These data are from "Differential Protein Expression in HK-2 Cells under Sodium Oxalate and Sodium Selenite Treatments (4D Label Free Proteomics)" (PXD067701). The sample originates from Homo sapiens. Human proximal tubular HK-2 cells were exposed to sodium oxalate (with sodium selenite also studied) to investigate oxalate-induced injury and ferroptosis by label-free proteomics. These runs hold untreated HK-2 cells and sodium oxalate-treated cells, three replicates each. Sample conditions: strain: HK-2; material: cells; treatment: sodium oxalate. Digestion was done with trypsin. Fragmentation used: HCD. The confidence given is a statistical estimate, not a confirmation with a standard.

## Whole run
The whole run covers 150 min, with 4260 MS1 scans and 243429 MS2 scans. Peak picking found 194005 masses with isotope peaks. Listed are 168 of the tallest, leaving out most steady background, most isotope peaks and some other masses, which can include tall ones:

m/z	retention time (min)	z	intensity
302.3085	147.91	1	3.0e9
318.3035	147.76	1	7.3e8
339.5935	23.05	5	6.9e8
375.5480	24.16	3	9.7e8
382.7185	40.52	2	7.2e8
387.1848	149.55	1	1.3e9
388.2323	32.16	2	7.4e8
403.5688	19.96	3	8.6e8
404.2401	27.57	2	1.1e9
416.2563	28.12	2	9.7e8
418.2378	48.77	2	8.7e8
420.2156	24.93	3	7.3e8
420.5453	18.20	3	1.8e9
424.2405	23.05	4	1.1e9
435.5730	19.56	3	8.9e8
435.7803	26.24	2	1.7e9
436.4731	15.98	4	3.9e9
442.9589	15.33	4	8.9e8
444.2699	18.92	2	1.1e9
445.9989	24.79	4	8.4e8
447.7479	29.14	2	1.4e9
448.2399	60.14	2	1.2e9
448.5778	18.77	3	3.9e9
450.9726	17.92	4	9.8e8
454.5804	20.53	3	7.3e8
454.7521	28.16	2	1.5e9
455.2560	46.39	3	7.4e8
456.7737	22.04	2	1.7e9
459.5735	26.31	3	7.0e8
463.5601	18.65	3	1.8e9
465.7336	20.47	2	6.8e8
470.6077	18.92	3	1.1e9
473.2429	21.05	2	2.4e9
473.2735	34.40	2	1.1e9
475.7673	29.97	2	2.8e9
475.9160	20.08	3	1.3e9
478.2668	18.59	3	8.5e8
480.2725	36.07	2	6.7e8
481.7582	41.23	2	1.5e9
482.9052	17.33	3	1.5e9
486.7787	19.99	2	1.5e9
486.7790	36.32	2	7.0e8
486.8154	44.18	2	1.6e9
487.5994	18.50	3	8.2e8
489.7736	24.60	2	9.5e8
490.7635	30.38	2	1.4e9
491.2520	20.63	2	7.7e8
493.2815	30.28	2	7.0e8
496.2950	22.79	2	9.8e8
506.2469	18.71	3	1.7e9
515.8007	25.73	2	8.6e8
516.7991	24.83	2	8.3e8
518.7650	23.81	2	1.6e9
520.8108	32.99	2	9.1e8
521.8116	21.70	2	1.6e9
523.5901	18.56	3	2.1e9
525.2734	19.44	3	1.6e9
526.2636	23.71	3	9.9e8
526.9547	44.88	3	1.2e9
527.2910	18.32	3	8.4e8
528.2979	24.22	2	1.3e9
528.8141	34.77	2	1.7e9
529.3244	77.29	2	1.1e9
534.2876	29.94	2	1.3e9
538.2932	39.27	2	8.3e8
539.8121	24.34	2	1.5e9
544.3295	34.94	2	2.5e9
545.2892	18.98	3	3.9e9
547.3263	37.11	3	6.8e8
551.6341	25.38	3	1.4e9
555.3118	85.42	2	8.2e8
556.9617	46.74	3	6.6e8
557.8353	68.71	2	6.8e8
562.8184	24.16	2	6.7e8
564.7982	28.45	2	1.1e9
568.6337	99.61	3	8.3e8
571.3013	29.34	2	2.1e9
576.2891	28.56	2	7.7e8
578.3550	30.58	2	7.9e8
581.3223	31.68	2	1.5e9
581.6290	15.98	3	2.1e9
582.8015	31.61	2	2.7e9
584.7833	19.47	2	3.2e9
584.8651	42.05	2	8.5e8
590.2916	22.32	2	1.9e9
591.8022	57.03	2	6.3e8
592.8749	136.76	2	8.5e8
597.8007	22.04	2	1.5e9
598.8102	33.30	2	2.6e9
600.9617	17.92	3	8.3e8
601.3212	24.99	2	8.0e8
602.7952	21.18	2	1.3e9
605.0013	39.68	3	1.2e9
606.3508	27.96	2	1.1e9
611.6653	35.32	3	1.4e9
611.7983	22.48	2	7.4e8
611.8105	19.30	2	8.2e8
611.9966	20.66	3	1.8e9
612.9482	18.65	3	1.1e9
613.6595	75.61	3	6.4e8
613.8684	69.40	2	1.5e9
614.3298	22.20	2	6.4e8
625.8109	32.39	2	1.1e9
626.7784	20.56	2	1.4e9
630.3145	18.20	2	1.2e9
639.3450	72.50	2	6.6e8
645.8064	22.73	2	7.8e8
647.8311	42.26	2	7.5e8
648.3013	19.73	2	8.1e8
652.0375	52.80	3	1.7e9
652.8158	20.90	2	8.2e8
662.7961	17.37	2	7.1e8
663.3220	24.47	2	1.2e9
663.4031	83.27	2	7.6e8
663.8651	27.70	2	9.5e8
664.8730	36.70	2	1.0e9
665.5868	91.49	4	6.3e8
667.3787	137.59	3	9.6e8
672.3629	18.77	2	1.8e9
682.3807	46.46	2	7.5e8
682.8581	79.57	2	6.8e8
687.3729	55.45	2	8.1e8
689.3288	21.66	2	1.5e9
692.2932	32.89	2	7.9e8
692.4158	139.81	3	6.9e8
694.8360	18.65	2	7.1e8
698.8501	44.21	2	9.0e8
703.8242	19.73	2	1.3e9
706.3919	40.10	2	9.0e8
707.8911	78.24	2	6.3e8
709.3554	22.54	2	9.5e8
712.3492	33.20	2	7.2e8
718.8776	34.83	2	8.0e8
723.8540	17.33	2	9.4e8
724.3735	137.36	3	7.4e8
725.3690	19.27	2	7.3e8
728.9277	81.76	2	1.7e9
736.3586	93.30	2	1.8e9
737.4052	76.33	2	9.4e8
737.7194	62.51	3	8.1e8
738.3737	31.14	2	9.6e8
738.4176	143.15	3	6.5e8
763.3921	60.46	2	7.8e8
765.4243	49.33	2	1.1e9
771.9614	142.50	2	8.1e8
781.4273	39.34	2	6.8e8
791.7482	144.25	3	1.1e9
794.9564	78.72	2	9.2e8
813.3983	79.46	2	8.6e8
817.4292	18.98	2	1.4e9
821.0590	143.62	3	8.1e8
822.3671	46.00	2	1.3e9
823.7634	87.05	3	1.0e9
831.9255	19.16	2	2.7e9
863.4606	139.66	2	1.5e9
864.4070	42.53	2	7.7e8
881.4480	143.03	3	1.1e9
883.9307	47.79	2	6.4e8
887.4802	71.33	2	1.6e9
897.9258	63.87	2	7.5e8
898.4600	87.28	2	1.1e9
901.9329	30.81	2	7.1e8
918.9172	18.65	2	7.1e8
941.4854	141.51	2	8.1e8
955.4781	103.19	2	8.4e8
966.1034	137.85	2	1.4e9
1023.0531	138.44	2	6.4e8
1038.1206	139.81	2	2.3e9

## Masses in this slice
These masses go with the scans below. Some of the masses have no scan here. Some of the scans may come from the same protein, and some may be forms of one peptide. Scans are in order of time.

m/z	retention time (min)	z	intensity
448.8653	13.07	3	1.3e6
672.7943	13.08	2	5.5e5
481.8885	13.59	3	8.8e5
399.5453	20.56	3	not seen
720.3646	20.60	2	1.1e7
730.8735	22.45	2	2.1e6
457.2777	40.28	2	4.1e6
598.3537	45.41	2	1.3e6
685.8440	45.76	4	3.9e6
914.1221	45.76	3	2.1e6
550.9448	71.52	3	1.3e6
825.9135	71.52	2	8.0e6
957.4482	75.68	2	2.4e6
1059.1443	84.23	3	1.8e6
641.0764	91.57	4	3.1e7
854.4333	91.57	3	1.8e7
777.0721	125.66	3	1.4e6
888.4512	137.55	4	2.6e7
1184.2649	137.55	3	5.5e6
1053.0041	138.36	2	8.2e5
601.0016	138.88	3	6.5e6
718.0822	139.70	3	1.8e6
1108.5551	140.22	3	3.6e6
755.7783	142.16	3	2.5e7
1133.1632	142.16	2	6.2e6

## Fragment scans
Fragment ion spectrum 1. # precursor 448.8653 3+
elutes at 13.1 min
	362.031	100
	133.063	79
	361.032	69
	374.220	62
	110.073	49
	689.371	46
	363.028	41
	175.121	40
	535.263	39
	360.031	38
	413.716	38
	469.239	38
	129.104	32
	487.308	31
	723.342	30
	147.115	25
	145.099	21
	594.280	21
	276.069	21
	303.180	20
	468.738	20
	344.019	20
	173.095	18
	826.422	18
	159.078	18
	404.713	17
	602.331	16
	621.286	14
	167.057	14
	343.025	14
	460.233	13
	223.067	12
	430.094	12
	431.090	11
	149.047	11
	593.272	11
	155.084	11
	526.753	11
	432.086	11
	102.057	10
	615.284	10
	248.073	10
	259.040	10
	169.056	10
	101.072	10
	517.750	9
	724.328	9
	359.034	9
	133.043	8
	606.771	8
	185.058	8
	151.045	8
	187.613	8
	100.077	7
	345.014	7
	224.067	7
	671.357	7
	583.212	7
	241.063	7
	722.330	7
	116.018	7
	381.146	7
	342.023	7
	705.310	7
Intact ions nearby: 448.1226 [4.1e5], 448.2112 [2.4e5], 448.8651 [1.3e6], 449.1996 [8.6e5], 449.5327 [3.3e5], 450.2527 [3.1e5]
Plausible peptides:
- DC[Carbamidomethyl]DQHSDIAQR - 0.99
Protein: Endoplasmic reticulum resident protein 44 (ERP44, Q9BS26)
What each peak is: y3 at 374.220, immonium H at 110.073, y6 at 689.371, y1 at 175.121, y9^2 at 535.263, y7^2 at 413.716, y8-NH3^2 at 469.239, y4 at 487.308, b2 at 276.069, y2 at 303.180, y8-H2O^2 at 468.738, y7 at 826.422, y7-H2O^2 at 404.713, y5 at 602.331, y9-NH3^2 at 526.753, y10^2 at 615.284, a2 at 248.073, immonium Q at 101.072, y10-NH3^2 at 606.771, y3^2 at 187.613, y6-H2O at 671.357

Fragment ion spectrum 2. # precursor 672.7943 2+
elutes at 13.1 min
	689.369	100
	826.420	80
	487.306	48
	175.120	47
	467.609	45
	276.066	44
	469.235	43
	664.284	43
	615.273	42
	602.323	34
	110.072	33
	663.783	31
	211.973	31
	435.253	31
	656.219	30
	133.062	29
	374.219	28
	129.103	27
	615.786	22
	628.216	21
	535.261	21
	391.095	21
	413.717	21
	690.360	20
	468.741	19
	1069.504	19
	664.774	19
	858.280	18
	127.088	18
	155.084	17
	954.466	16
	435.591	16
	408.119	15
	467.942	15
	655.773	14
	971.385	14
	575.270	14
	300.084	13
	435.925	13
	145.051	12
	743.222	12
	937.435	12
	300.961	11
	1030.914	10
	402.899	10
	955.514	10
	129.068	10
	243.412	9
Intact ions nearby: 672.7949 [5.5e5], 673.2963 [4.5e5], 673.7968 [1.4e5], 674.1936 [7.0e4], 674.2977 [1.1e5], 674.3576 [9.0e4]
Same neutral mass as scan 1, at another charge and at about the same time. Shared peaks include scan 1's y3, y4, y5, y6, y7, y7^2, y9^2 and y10^2.
Plausible peptides:
- DC[Carbamidomethyl]DQHSDIAQR - 0.99
Protein: Endoplasmic reticulum resident protein 44 (ERP44, Q9BS26)
What each peak is: y6 at 689.369, y7 at 826.420, y4 at 487.306, y1 at 175.120, b2 at 276.066, y8-NH3^2 at 469.235, precursor-NH3^2 at 664.284, y10^2 at 615.273, y5 at 602.323, immonium H at 110.072, precursor-H2O^2 at 663.783, b5 at 656.219, y3 at 374.219, a5 at 628.216, y9^2 at 535.261, b3 at 391.095, y7^2 at 413.717, y8-H2O^2 at 468.741, y9 at 1069.504, b7 at 858.280, y8 at 954.466, y8-NH3 at 937.435

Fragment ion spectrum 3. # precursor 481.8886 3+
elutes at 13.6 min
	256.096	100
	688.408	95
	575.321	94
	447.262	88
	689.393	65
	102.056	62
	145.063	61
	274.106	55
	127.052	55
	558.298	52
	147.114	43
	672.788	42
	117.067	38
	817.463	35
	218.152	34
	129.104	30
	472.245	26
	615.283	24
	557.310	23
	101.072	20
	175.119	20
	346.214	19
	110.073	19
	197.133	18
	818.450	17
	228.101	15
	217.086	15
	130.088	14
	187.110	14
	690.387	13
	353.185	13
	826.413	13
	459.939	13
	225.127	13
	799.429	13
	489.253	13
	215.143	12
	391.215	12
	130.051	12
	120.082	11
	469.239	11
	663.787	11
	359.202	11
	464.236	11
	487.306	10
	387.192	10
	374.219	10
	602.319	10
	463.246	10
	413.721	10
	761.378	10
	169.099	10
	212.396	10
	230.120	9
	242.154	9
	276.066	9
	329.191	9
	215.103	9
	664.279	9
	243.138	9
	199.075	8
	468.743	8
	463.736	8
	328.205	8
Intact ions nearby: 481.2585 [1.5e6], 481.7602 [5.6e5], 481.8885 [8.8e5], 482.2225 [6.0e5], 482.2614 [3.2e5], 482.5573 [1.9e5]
Against scan 1, this peptide measures about 99.07 Da heavier. Shared peaks include that scan's y1, y3, y4, y5 and y7.
Plausible peptides:
- VDC[Carbamidomethyl]DQHSDIAQR - 0.90
Protein: Endoplasmic reticulum resident protein 44 (ERP44, Q9BS26)
What each peak is: y11^2 at 672.788, immonium Q at 101.072, y1 at 175.119, immonium H at 110.073, a2 at 187.110, y7 at 826.413, y11-H2O^2 at 663.787, y4 at 487.306, y3 at 374.219, y5 at 602.319, b2 at 215.103, y11-NH3^2 at 664.279, y8-H2O^2 at 468.743

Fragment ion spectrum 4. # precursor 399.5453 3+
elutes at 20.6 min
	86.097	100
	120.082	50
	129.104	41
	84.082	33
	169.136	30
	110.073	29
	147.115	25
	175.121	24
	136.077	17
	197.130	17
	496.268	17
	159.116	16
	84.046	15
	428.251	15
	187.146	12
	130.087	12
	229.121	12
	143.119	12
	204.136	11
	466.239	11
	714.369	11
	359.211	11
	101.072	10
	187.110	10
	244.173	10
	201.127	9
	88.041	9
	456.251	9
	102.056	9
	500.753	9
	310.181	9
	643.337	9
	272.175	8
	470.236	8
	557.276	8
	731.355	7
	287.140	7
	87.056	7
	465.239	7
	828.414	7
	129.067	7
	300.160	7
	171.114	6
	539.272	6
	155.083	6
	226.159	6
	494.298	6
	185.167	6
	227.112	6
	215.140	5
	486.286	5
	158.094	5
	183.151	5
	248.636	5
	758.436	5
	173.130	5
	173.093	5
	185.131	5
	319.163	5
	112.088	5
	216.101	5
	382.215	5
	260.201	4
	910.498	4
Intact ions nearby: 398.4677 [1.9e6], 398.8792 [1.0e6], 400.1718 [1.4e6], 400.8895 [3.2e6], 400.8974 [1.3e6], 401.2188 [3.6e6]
Plausible peptides:
- PVATNAFHSPR - 0.90
Protein: GPI-anchor transamidase component PIGS (PIGS, Q96S52)
What each peak is: immonium F at 120.082, a2 at 169.136, immonium H at 110.073, y1 at 175.121, b2 at 197.130, y4 at 496.268, b5-NH3 at 466.239, y6 at 714.369, y3 at 359.211, y9^2 at 500.753, y5 at 643.337, y2 at 272.175, int. ATN at 287.140, immonium N at 87.056, y8^2 at 465.239, y7 at 828.414, y1-NH3 at 158.094, y4^2 at 248.636, immonium R-NH3 at 112.088

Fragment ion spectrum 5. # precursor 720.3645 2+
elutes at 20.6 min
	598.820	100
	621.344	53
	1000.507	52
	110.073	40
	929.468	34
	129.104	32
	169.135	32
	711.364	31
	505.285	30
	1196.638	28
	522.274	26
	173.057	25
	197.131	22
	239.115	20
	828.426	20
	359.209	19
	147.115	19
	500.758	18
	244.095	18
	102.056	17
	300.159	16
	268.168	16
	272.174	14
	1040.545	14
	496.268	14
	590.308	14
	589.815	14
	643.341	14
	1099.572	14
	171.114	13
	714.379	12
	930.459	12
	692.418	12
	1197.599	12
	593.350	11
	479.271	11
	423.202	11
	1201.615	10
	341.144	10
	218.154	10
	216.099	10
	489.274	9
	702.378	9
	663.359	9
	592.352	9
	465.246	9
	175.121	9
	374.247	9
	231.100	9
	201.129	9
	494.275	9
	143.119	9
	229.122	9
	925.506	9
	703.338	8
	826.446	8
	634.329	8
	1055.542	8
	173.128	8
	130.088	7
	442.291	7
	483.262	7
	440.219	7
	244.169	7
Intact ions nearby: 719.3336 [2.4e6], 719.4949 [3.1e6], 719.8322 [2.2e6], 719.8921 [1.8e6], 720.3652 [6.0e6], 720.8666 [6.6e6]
Compared with scan 4, this peptide measures about 243.10 Da heavier. Recurring here: that scan's y2, y3, y4, y5, y6, y7, y8^2 and y9^2. Moved by the same mass: that scan's b2 to 440.219 (b5 here).
Plausible peptides:
- DGAPVATNAFHSPR - 0.99
Protein: GPI-anchor transamidase component PIGS (PIGS, Q96S52)
What each peak is: y11^2 at 598.820, y9 at 1000.507, immonium H at 110.073, y8 at 929.468, int. PV-CO at 169.135, precursor-H2O^2 at 711.364, y11 at 1196.638, b2 at 173.057, int. PV at 197.131, y7 at 828.426, y3 at 359.209, y9^2 at 500.758, b3 at 244.095, int. APV at 268.168, y2 at 272.174, y4 at 496.268, y11-NH3^2 at 590.308, y11-H2O^2 at 589.815, y5 at 643.341, y10 at 1099.572, int. VA at 171.114, y6 at 714.379, b4 at 341.144, a3 at 216.099, y8^2 at 465.246, y1 at 175.121, int. VA-CO at 143.119, y12^2 at 634.329, int. PVATN at 483.262, b5 at 440.219

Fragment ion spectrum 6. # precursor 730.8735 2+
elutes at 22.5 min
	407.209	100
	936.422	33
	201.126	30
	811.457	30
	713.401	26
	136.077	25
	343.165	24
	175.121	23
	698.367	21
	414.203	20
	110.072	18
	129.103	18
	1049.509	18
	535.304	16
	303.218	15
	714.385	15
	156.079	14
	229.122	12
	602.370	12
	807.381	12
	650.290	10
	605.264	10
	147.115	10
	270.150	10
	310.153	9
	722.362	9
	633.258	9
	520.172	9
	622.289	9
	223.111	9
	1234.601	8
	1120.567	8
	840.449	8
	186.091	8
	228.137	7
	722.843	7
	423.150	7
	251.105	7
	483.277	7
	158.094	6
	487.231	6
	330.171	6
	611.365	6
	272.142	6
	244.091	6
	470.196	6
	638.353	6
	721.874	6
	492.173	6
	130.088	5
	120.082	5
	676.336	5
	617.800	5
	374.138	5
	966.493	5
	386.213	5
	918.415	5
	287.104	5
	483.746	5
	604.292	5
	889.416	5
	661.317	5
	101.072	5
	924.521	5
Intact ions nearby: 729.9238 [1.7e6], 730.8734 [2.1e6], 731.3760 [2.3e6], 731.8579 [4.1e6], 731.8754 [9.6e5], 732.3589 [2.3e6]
Plausible peptides:
- YSGDNIIYKPPGH - 0.99
Protein: Endoplasmic reticulum resident protein 44 (ERP44, Q9BS26)
What each peak is: y4 at 407.209, y7 at 811.457, immonium Y at 136.077, int. DNI at 343.165, y6 at 698.367, immonium H at 110.072, y5 at 535.304, y1 at 156.079, b6 at 650.290, y3 at 310.153, precursor-NH3^2 at 722.362, b6-NH3 at 633.258, b5-NH3 at 520.172, a6 at 622.289, a2 at 223.111, b4 at 423.150, b2 at 251.105, precursor-H2O^2 at 721.874

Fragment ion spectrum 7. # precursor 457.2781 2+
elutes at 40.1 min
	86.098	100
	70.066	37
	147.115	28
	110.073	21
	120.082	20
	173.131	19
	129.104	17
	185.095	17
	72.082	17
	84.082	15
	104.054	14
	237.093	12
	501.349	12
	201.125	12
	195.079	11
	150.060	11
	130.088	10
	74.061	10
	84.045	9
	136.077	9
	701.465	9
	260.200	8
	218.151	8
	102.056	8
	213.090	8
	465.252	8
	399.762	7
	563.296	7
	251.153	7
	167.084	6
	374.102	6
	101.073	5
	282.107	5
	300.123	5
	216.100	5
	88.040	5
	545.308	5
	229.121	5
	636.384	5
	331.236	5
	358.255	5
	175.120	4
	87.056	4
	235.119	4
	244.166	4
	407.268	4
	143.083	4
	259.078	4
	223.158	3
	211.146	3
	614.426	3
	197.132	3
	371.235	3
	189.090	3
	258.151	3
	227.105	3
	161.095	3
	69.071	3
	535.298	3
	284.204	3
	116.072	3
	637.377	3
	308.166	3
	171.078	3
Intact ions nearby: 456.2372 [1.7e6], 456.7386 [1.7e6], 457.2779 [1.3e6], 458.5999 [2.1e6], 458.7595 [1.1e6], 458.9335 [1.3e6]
Plausible peptides:
- DPSLGIIAK - 0.99
Protein: Carnitine O-palmitoyltransferase 1, liver isoform (CPT1A, P50416)
What each peak is: immonium L/I at 86.098, immonium P at 70.066, y1 at 147.115, y1-H2O at 129.104, a2 at 185.095, immonium K-NH3 at 84.082, y5 at 501.349, y2-NH3 at 201.125, b2-H2O at 195.079, y1-NH3 at 130.088, y7 at 701.465, y2 at 218.151, b2 at 213.090, y8^2 at 399.762, b3-H2O at 282.107, b3 at 300.123, a1 at 88.040, y3 at 331.236, y6 at 614.426, int. SLGI at 371.235

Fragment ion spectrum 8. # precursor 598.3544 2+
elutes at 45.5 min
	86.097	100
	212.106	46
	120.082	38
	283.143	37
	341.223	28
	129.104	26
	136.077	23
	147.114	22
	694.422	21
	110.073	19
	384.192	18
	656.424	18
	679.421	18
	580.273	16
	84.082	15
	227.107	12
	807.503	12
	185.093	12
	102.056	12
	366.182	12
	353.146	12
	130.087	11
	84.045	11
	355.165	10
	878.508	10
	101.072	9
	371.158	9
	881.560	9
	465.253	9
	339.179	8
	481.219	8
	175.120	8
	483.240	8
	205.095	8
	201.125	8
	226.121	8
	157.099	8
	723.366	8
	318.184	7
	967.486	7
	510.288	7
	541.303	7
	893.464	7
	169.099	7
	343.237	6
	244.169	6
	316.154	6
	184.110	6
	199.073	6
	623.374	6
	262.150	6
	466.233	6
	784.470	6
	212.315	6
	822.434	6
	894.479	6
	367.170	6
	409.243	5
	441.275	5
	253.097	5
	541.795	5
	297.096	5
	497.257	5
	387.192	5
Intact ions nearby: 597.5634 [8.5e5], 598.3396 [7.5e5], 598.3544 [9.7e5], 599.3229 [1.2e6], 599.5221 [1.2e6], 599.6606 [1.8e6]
Plausible peptides:
- FGIAQPQLPPK - 0.99
Protein: GPI-anchor transamidase component PIGS (PIGS, Q96S52)
What each peak is: immonium L/I at 86.097, immonium F at 120.082, y3 at 341.223, y1-H2O at 129.104, y1 at 147.114, y6 at 679.421, immonium K-NH3 at 84.082, y1-NH3 at 130.087, immonium Q-NH3 at 84.045, y8 at 878.508, immonium Q at 101.072, b2 at 205.095, b3 at 318.184, y2 at 244.169

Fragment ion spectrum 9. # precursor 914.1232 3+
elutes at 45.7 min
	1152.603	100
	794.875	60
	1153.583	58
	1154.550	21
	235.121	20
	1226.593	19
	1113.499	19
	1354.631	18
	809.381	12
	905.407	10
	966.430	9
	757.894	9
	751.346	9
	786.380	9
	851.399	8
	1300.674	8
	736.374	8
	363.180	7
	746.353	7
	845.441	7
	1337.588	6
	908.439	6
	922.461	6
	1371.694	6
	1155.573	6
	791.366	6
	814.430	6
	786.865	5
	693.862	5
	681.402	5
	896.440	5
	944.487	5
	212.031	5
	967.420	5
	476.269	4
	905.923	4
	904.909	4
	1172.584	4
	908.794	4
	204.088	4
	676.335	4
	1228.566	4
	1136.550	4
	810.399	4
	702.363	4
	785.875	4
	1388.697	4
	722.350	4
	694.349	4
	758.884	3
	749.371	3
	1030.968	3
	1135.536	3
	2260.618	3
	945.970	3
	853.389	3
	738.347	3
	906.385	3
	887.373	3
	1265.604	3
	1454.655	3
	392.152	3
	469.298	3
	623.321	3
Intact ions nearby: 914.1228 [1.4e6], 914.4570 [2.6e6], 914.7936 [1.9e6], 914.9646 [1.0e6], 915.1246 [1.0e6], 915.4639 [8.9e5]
Plausible peptides:
- RIPVSQPGMADPHQLFDDTSSAQSR - 0.90
Protein: Protein YIF1B (YIF1B, Q5BJH7)
What each peak is: b11 at 1152.603, y14^2 at 794.875, int. PH at 235.121, y11 at 1226.593, y10 at 1113.499, y12 at 1354.631, y9 at 966.430, b14^2 at 757.894, y14-NH3^2 at 786.380, y8 at 851.399, y7 at 736.374, y13^2 at 746.353, precursor-NH3^3 at 908.439, b15^2 at 814.430, b13^2 at 693.862, int. PHQL at 476.269, y14-H2O^2 at 785.875, b14-NH3^2 at 749.371

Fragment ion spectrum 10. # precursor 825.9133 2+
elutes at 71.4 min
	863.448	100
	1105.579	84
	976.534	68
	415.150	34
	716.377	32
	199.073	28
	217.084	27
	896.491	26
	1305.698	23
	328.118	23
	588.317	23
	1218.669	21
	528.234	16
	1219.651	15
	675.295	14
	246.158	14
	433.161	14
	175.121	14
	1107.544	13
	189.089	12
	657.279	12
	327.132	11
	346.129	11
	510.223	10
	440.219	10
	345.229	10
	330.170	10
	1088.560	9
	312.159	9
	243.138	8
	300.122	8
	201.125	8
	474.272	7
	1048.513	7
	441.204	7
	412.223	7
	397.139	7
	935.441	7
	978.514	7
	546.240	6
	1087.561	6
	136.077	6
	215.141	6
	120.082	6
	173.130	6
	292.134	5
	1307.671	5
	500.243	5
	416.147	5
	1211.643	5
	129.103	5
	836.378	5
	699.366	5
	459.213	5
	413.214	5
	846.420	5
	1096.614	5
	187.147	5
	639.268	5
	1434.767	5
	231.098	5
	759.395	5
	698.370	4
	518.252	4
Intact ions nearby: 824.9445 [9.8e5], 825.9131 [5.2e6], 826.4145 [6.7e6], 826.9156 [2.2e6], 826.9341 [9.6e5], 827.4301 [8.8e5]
Plausible peptides:
- DTESLEIFQNEVAR - 0.99
Protein: Endoplasmic reticulum resident protein 44 (ERP44, Q9BS26)
What each peak is: y7 at 863.448, y9 at 1105.579, y8 at 976.534, b4-H2O at 415.150, y6 at 716.377, b2-H2O at 199.073, b2 at 217.084, y11 at 1305.698, b3-H2O at 328.118, y5 at 588.317, y10 at 1218.669, b5-H2O at 528.234, b6 at 675.295, y2 at 246.158, b4 at 433.161, y1 at 175.121, a2 at 189.089, b6-H2O at 657.279, b3 at 346.129, y3 at 345.229, int. ESL at 330.170, y9-NH3 at 1088.560, int. ESL-H2O at 312.159, int. LE at 243.138, int. SL at 201.125, y4 at 474.272, b8 at 935.441, b5 at 546.240, y9-H2O at 1087.561, int. LE-CO at 215.141, immonium F at 120.082, int. SL-CO at 173.130, int. ESLE at 459.213, y7-NH3 at 846.420, int. TE at 231.098, y13-H2O^2 at 759.395, y6-H2O at 698.370, a5 at 518.252

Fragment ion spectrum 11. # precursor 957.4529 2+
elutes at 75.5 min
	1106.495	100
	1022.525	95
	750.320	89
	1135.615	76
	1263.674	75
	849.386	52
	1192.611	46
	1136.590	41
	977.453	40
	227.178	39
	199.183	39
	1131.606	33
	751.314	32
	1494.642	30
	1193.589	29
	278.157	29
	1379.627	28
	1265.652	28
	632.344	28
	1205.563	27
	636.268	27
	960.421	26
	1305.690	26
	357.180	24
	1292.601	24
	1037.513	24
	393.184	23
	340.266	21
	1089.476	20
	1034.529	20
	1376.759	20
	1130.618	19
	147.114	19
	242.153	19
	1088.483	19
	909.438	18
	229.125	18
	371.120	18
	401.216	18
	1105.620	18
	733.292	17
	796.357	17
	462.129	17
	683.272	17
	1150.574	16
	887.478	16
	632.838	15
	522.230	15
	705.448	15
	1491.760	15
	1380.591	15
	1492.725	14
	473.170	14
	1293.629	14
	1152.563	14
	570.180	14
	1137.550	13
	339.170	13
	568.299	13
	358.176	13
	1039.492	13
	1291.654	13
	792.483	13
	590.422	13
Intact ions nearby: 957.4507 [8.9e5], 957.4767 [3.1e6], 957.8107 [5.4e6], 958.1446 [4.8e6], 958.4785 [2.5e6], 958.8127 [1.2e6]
Plausible peptides:
- DDC[Carbamidomethyl]AFLSAFGDVSKPER - 0.65
Protein: Endoplasmic reticulum resident protein 44 (ERP44, Q9BS26), if the peptide is right
What each peak is: y11 at 1192.611, y12 at 1305.690, y9 at 1034.529, y3 at 401.216, b4 at 462.129

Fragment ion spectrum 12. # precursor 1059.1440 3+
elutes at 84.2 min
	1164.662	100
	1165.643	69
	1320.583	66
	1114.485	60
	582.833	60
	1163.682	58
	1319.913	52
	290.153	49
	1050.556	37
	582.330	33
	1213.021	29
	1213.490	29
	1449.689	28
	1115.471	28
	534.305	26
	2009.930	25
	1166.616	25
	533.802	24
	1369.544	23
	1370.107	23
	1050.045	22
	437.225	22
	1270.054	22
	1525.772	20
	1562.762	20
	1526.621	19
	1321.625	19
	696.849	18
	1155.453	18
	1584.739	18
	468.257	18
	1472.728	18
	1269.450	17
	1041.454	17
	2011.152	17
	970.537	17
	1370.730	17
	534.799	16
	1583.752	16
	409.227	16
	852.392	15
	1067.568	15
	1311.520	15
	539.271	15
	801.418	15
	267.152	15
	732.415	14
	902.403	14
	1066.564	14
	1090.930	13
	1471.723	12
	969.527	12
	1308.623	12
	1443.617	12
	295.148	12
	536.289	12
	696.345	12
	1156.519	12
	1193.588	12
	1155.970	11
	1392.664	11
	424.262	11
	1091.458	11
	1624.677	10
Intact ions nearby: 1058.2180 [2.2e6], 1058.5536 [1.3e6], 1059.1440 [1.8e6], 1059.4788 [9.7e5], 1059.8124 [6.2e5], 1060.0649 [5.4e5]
Plausible peptides: no confident match

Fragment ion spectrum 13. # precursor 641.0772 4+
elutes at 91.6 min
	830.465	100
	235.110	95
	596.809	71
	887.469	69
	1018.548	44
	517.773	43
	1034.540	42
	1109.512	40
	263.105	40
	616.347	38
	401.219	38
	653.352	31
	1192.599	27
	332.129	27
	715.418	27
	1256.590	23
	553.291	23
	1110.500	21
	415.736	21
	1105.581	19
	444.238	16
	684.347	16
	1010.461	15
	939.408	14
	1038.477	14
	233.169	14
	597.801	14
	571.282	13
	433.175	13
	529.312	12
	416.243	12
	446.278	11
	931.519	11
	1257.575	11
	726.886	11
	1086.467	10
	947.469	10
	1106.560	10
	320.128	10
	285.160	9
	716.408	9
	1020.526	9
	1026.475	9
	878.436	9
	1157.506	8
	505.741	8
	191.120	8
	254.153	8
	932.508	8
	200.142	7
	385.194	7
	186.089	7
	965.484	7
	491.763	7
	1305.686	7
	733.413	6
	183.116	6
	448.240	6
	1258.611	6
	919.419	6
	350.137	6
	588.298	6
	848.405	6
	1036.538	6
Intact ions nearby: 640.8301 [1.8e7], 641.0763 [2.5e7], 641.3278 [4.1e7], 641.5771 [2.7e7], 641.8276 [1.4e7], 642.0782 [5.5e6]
Plausible peptides:
- VANILHDDC[Carbamidomethyl]AFLSAFGDVSKPER - 0.99
Protein: Endoplasmic reticulum resident protein 44 (ERP44, Q9BS26)
What each peak is: y11^2 at 596.809, y8 at 887.469, y9^2 at 517.773, y9 at 1034.540, b10 at 1109.512, y5 at 616.347, y3 at 401.219, y12^2 at 653.352, y11 at 1192.599, y6 at 715.418, b11 at 1256.590, y10^2 at 553.291, y10 at 1105.581, y8^2 at 444.238, b9 at 1038.477, y4 at 529.312, y13^2 at 726.886, int. FGD at 320.128, b3 at 285.160, int. AN at 186.089, y12 at 1305.686, y11-NH3^2 at 588.298

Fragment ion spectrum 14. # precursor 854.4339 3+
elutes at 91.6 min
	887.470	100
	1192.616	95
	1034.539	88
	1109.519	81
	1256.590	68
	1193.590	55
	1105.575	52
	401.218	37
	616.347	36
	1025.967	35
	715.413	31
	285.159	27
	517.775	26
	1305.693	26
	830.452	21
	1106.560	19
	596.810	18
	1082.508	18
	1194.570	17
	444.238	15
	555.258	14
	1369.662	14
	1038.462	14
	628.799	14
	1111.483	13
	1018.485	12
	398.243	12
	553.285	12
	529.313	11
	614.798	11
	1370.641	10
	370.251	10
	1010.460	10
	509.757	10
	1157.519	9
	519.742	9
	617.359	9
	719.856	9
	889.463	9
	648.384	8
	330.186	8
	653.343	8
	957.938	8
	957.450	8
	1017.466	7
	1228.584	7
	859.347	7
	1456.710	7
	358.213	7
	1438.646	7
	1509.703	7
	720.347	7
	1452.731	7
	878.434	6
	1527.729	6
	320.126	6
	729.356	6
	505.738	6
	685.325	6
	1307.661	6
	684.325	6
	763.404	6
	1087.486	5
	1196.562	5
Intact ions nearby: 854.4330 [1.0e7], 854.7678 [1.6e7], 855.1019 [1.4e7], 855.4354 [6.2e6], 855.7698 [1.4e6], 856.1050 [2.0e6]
Same neutral mass as scan 13, at another charge and at about the same time. The peaks in common include that scan's y9, y9^2, y10, y10^2, y11, y11^2, y12 and y12^2.
Plausible peptides:
- VANILHDDC[Carbamidomethyl]AFLSAFGDVSKPER - 0.99
Protein: Endoplasmic reticulum resident protein 44 (ERP44, Q9BS26)
What each peak is: y8 at 887.470, y11 at 1192.616, y9 at 1034.539, b10 at 1109.519, b11 at 1256.590, y10 at 1105.575, y3 at 401.218, y5 at 616.347, y18^2 at 1025.967, y6 at 715.413, b3 at 285.159, y9^2 at 517.775, y12 at 1305.693, y7 at 830.452, y11^2 at 596.810, y19^2 at 1082.508, y8^2 at 444.238, b10^2 at 555.258, b12 at 1369.662, b9 at 1038.462, b11^2 at 628.799, b4 at 398.243, y10^2 at 553.285, y4 at 529.313, a4 at 370.251, b9^2 at 519.742, b13-H2O^2 at 719.856, b6 at 648.384, y12^2 at 653.343, y17^2 at 957.450, y18-NH3^2 at 1017.466, a11 at 1228.584, b13 at 1456.710, y6^2 at 358.213, b14-H2O at 1509.703, b13-NH3^2 at 720.347, y13 at 1452.731, b8 at 878.434, b14 at 1527.729, int. FGD at 320.126, b12^2 at 685.325, b7 at 763.404

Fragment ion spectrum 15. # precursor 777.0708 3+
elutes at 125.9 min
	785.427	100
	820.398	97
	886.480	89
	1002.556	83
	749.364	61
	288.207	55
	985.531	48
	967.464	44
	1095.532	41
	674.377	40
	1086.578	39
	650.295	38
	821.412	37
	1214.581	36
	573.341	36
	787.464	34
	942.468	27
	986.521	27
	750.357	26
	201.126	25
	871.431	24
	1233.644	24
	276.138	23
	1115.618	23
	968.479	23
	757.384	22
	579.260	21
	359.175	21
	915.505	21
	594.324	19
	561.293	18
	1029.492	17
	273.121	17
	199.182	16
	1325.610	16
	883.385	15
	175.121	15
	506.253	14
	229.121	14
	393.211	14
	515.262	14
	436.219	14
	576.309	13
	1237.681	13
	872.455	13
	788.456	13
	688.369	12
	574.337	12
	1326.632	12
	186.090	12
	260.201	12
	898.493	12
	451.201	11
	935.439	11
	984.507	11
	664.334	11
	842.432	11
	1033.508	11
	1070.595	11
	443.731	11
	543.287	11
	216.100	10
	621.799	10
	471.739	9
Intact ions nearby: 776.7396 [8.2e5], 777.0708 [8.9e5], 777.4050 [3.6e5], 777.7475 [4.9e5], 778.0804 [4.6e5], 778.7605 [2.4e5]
Plausible peptides:
- [Carbamyl]-AEAHQAVAFQFTVTPDGIDLR - 0.30
Protein: Carnitine O-palmitoyltransferase 1, liver isoform (CPT1A, P50416), if the peptide is right
What each peak is: y7 at 785.427, y8 at 886.480, y2 at 288.207, y9 at 985.531, y10 at 1086.578, b15^2 at 821.412, y5 at 573.341, b7 at 750.357, y11 at 1233.644, b9 at 968.479, y1 at 175.121, y7^2 at 393.211, y6 at 688.369, b12-H2O at 1326.632, y8^2 at 443.731, a2 at 216.100

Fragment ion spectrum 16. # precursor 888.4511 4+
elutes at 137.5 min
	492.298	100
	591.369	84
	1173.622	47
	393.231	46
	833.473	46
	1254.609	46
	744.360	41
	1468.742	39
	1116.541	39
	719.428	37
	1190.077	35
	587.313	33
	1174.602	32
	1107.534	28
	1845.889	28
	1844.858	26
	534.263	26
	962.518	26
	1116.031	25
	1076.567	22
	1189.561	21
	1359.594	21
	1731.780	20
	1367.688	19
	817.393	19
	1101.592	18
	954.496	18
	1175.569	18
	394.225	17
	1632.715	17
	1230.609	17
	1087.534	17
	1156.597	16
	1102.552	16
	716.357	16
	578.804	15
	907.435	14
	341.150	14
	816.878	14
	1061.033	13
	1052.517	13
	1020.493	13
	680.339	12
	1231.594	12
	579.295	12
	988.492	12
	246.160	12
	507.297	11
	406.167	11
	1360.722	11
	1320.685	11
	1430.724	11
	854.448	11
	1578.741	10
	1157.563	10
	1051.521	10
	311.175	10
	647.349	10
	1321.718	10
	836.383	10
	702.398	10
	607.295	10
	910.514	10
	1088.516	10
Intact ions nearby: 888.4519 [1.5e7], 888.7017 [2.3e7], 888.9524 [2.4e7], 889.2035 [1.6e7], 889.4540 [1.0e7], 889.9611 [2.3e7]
Plausible peptides:
- FSQMLHPIFEEASDVIKEEFPNENQVVFAR - 0.99
Protein: Endoplasmic reticulum resident protein 44 (ERP44, Q9BS26)
What each peak is: y4 at 492.298, y5 at 591.369, y10 at 1173.622, y3 at 393.231, y7 at 833.473, b6 at 744.360, b19^2+i at 1116.541, y6 at 719.428, y10^2 at 587.313, b19-NH3^2 at 1107.534, b16 at 1844.858, int. KEEF at 534.263, y8 at 962.518, b19^2 at 1116.031, y9 at 1076.567, b20^2 at 1189.561, b15 at 1731.780, y21^3 at 817.393, b8 at 954.496, b14 at 1632.715, b10 at 1230.609, y19-H2O^2 at 1087.534, y10-NH3 at 1156.597, b28^3 at 1102.552, y12-H2O^2 at 716.357, y10-NH3^2 at 578.804, int. PNE at 341.150, b14^2 at 816.878, y18^2 at 1061.033, y18-NH3^2 at 1052.517, b26^3 at 1020.493, b11^2 at 680.339, y2 at 246.160, int. FEE at 406.167, y11 at 1320.685, y13 at 1578.741, b18^2 at 1051.521, y6-NH3 at 702.398, b5 at 607.295

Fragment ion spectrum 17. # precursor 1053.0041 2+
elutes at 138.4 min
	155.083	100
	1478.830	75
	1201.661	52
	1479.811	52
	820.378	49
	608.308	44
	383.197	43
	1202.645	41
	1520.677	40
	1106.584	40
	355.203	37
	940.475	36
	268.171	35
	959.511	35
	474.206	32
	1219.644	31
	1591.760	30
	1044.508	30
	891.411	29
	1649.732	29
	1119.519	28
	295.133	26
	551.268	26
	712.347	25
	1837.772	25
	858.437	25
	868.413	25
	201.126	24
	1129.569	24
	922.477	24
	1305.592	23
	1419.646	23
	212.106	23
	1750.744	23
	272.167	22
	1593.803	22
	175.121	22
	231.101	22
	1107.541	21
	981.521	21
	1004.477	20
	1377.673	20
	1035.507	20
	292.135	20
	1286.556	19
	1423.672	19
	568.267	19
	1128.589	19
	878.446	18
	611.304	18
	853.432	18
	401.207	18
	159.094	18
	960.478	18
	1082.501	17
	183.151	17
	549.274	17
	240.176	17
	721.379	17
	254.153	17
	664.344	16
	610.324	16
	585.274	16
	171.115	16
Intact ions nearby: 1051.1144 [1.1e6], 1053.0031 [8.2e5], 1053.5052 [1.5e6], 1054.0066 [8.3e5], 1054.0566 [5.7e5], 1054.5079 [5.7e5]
Plausible peptides:
- GPLSTETNWDIAHMISGFE - 0.99
Protein: Proteasome subunit beta type-4 (PSMB4, P28070)
What each peak is: b2 at 155.083, y7 at 820.378, y13 at 1520.677, b4 at 355.203, y8 at 891.411, y14 at 1649.732, y10 at 1119.519, y2 at 295.133, y16 at 1837.772, b16-H2O^2 at 868.413, y11 at 1305.592, y12 at 1419.646, y15 at 1750.744, y9 at 1004.477, immonium W at 159.094

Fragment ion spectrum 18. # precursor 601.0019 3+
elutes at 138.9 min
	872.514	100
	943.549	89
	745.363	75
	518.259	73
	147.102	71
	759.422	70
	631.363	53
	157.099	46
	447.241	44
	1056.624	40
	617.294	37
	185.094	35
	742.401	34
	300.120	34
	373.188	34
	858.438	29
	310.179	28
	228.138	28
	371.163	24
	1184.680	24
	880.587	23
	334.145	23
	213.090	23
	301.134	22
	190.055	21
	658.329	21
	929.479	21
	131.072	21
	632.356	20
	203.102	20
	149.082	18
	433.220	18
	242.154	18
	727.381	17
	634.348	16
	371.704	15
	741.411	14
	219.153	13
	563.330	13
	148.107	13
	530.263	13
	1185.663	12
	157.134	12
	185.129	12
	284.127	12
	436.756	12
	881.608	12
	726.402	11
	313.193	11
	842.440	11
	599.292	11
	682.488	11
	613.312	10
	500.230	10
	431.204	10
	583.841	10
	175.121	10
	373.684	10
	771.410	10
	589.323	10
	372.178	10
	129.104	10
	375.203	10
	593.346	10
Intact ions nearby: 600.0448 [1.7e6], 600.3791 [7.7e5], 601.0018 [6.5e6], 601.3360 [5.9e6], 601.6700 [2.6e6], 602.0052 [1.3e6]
Plausible peptides:
- SPDAFVQLALQLAHYK - 0.98
Protein: Carnitine O-palmitoyltransferase 1, liver isoform (CPT1A, P50416)
What each peak is: y7 at 872.514, y8 at 943.549, b7 at 745.363, y6 at 759.422, y5 at 631.363, a2 at 157.099, y3 at 447.241, y9 at 1056.624, b6 at 617.294, b2 at 185.094, y6-NH3 at 742.401, b3 at 300.120, b8 at 858.438, y2 at 310.179, int. VQ at 228.138, b4 at 371.163, y10 at 1184.680, int. DAF at 334.145, int. PD at 213.090, int. HY at 301.134, int. PDAFVQ at 658.329, b9 at 929.479, int. QL at 242.154, y6-NH3^2 at 371.704, int. PDAFV at 530.263, int. LA-CO at 157.134, int. LA at 185.129, int. PDA at 284.127, y7^2 at 436.756, b6-H2O at 599.292, y1-H2O at 129.104

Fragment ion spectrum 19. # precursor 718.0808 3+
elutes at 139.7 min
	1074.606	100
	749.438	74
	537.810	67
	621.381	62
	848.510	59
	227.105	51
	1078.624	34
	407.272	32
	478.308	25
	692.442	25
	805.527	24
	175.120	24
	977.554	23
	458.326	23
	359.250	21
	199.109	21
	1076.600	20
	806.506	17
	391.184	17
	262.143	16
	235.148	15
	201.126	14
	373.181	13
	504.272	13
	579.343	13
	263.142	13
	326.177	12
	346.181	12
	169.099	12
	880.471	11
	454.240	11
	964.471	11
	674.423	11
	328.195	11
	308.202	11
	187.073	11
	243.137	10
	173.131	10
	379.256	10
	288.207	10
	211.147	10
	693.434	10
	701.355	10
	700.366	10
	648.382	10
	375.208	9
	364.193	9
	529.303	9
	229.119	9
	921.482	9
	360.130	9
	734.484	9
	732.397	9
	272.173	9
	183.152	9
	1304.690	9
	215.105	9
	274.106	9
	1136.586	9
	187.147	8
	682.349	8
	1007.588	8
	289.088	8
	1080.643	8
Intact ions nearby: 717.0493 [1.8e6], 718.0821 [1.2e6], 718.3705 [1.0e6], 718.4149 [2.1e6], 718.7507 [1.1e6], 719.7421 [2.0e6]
Plausible peptides:
- APPLVTLLSGEPEVQYVALR - 0.99
Protein: AP-2 complex subunit beta (AP2B1, P63010)
What each peak is: y9 at 1074.606, y6 at 749.438, y9^2 at 537.810, y5 at 621.381, y7 at 848.510, int. EP at 227.105, b11 at 1078.624, int. PPLV at 407.272, b5 at 478.308, b7 at 692.442, b8 at 805.527, y1 at 175.120, y8 at 977.554, y3 at 359.250, int. EP-CO at 199.109, int. YV-CO at 235.148, int. VT at 201.126, int. YV at 263.142, int. PEV at 326.177, b2 at 169.099, b7-H2O at 674.423, int. PPL at 308.202, int. GE at 187.073, int. VT-CO at 173.131, y2 at 288.207, int. PL at 211.147, int. EV at 229.119, int. PL-CO at 183.152, int. SGE at 274.106

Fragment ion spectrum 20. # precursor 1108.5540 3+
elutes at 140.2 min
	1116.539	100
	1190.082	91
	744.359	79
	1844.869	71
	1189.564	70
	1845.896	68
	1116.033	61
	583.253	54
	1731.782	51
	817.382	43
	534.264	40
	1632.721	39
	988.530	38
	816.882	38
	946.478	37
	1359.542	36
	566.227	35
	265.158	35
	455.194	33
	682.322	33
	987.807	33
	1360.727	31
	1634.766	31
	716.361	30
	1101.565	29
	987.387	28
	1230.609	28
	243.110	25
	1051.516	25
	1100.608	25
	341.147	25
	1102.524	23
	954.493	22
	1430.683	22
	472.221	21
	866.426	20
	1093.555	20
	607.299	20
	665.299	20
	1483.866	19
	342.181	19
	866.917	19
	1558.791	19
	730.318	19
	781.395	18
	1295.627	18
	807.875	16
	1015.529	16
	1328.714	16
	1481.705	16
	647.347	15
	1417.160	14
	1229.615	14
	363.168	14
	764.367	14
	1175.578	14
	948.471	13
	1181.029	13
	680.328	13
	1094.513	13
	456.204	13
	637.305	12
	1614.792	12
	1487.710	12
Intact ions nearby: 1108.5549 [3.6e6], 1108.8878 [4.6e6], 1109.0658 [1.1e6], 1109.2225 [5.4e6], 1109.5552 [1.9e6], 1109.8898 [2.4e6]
Against scan 16, this peptide measures about 227.14 Da lighter. Shared peaks include that scan's b11^2, b14, b14^2, b15, b16, b18^2, b19^2 and b20^2. Shifted by that mass: scan 16's y4 to 265.158 (y2 here), y10 to 946.478 (y8 here), y11 to 1093.555 (y9 here).
Plausible peptides:
- FSQMLHPIFEEASDVIKEEFPNENQVVF - 0.99
Protein: Endoplasmic reticulum resident protein 44 (ERP44, Q9BS26)
What each peak is: b19^2+i at 1116.539, b6 at 744.359, b16 at 1844.869, b20^2 at 1189.564, b19^2 at 1116.033, int. PNENQ at 583.253, b15 at 1731.782, b14^2+i at 817.382, b14 at 1632.721, b14^2 at 816.882, y8 at 946.478, y2 at 265.158, int. PNEN at 455.194, int. PNENQV at 682.322, a6 at 716.361, b9 at 1101.565, b10 at 1230.609, b18^2 at 1051.516, int. PNE at 341.147, precursor-H2O^3 at 1102.524, b8 at 954.493, b12 at 1430.683, b15^2 at 866.426, y9 at 1093.555, b5 at 607.299, int. NQV at 342.181, b14-H2O^2 at 807.875, b21-NH3^2 at 1229.615, b3 at 363.168, b11^2 at 680.328

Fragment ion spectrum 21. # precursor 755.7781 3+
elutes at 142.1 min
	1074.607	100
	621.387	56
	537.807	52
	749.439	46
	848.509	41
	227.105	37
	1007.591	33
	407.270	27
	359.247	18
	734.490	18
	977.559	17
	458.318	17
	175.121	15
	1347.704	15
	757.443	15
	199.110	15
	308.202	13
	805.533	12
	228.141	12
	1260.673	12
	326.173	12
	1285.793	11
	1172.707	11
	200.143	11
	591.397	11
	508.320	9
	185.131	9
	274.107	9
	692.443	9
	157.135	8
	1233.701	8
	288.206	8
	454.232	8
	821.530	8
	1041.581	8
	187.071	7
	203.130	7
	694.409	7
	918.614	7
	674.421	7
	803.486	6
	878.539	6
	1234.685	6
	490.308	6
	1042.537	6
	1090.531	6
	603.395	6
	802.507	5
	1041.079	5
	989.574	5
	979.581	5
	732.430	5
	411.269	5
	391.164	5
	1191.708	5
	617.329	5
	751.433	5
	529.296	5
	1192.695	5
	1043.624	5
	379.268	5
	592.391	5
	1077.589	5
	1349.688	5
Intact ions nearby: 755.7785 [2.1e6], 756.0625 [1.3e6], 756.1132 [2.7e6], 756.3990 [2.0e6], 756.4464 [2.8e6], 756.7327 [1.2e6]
Relative to scan 19, the neutral mass is about 113.09 Da heavier. The peaks in common include that scan's y1, y2, y3, y6, y7, y8, y9 and y9^2. Shifted by that mass: that scan's b5 to 591.397 (b6 here), b7 to 805.533 (b8 here), b8 to 918.614 (b9 here), b11 to 1191.708 (b12 here).
Plausible peptides:
- LAPPLVTLLSGEPEVQYVALR - 0.99
Protein: AP-2 complex subunit beta (AP2B1, P63010)
What each peak is: y9 at 1074.607, y9^2 at 537.807, y6 at 749.439, y7 at 848.509, int. EP at 227.105, int. PPLV at 407.270, y3 at 359.247, y8 at 977.559, y4 at 458.318, y1 at 175.121, y12 at 1347.704, int. EP-CO at 199.110, int. PPL at 308.202, b8 at 805.533, y11 at 1260.673, int. PEV at 326.173, b6 at 591.397, int. PPLVT at 508.320, b2 at 185.131, int. SGE at 274.107, b7 at 692.443, a2 at 157.135, y2 at 288.206, int. PEVQ at 454.232, b9 at 918.614, b12 at 1191.708, y9-NH3^2 at 529.296

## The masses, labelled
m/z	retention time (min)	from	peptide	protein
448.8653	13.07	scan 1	DC[Carbamidomethyl]DQHSDIAQR	ERP44
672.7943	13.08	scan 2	DC[Carbamidomethyl]DQHSDIAQR	ERP44
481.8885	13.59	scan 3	VDC[Carbamidomethyl]DQHSDIAQR	ERP44
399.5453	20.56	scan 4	PVATNAFHSPR	PIGS
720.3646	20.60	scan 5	DGAPVATNAFHSPR	PIGS
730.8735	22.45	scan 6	YSGDNIIYKPPGH	ERP44
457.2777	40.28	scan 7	DPSLGIIAK	CPT1A
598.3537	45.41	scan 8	FGIAQPQLPPK	PIGS
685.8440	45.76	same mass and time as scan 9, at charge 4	RIPVSQPGMADPHQLFDDTSSAQSR	YIF1B
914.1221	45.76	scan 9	RIPVSQPGMADPHQLFDDTSSAQSR	YIF1B
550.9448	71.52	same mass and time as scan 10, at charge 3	DTESLEIFQNEVAR	ERP44
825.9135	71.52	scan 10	DTESLEIFQNEVAR	ERP44
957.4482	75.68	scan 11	DDC[Carbamidomethyl]AFLSAFGDVSKPER (uncertain)	ERP44, if the peptide is right
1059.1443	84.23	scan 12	not assigned	-
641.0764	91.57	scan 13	VANILHDDC[Carbamidomethyl]AFLSAFGDVSKPER	ERP44
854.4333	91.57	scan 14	VANILHDDC[Carbamidomethyl]AFLSAFGDVSKPER	ERP44
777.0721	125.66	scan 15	[Carbamyl]-AEAHQAVAFQFTVTPDGIDLR (only a guess)	CPT1A, if the peptide is right
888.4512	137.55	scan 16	FSQMLHPIFEEASDVIKEEFPNENQVVFAR	ERP44
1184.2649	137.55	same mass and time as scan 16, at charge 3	FSQMLHPIFEEASDVIKEEFPNENQVVFAR	ERP44
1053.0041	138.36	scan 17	GPLSTETNWDIAHMISGFE	PSMB4
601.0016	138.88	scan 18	SPDAFVQLALQLAHYK	CPT1A
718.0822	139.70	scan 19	APPLVTLLSGEPEVQYVALR	AP2B1
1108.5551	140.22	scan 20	FSQMLHPIFEEASDVIKEEFPNENQVVF	ERP44
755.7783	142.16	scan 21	LAPPLVTLLSGEPEVQYVALR	AP2B1
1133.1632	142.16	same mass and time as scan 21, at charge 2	LAPPLVTLLSGEPEVQYVALR	AP2B1

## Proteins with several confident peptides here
- Scans 1, 2, 3, 6, 10, 13, 14, 16 and 20: 7 peptides of Endoplasmic reticulum resident protein 44 (ERP44, Q9BS26). These scans cover residues 60-101, 181-216 and 272-285 of its 406 residues. Scan 11 may belong here too.
- Scans 4, 5 and 8: 3 peptides of GPI-anchor transamidase component PIGS (PIGS, Q96S52). These scans cover residues 342-355 and 397-407 of its 555 residues.
- Scans 7 and 18: 2 peptides of Carnitine O-palmitoyltransferase 1, liver isoform (CPT1A, P50416). These scans cover residues 78-86 and 565-580 of its 773 residues. Scan 15 may belong here too.
- Scans 19 and 21: 2 peptides of AP-2 complex subunit beta (AP2B1, P63010). These scans cover residues 284-304 of its 937 residues.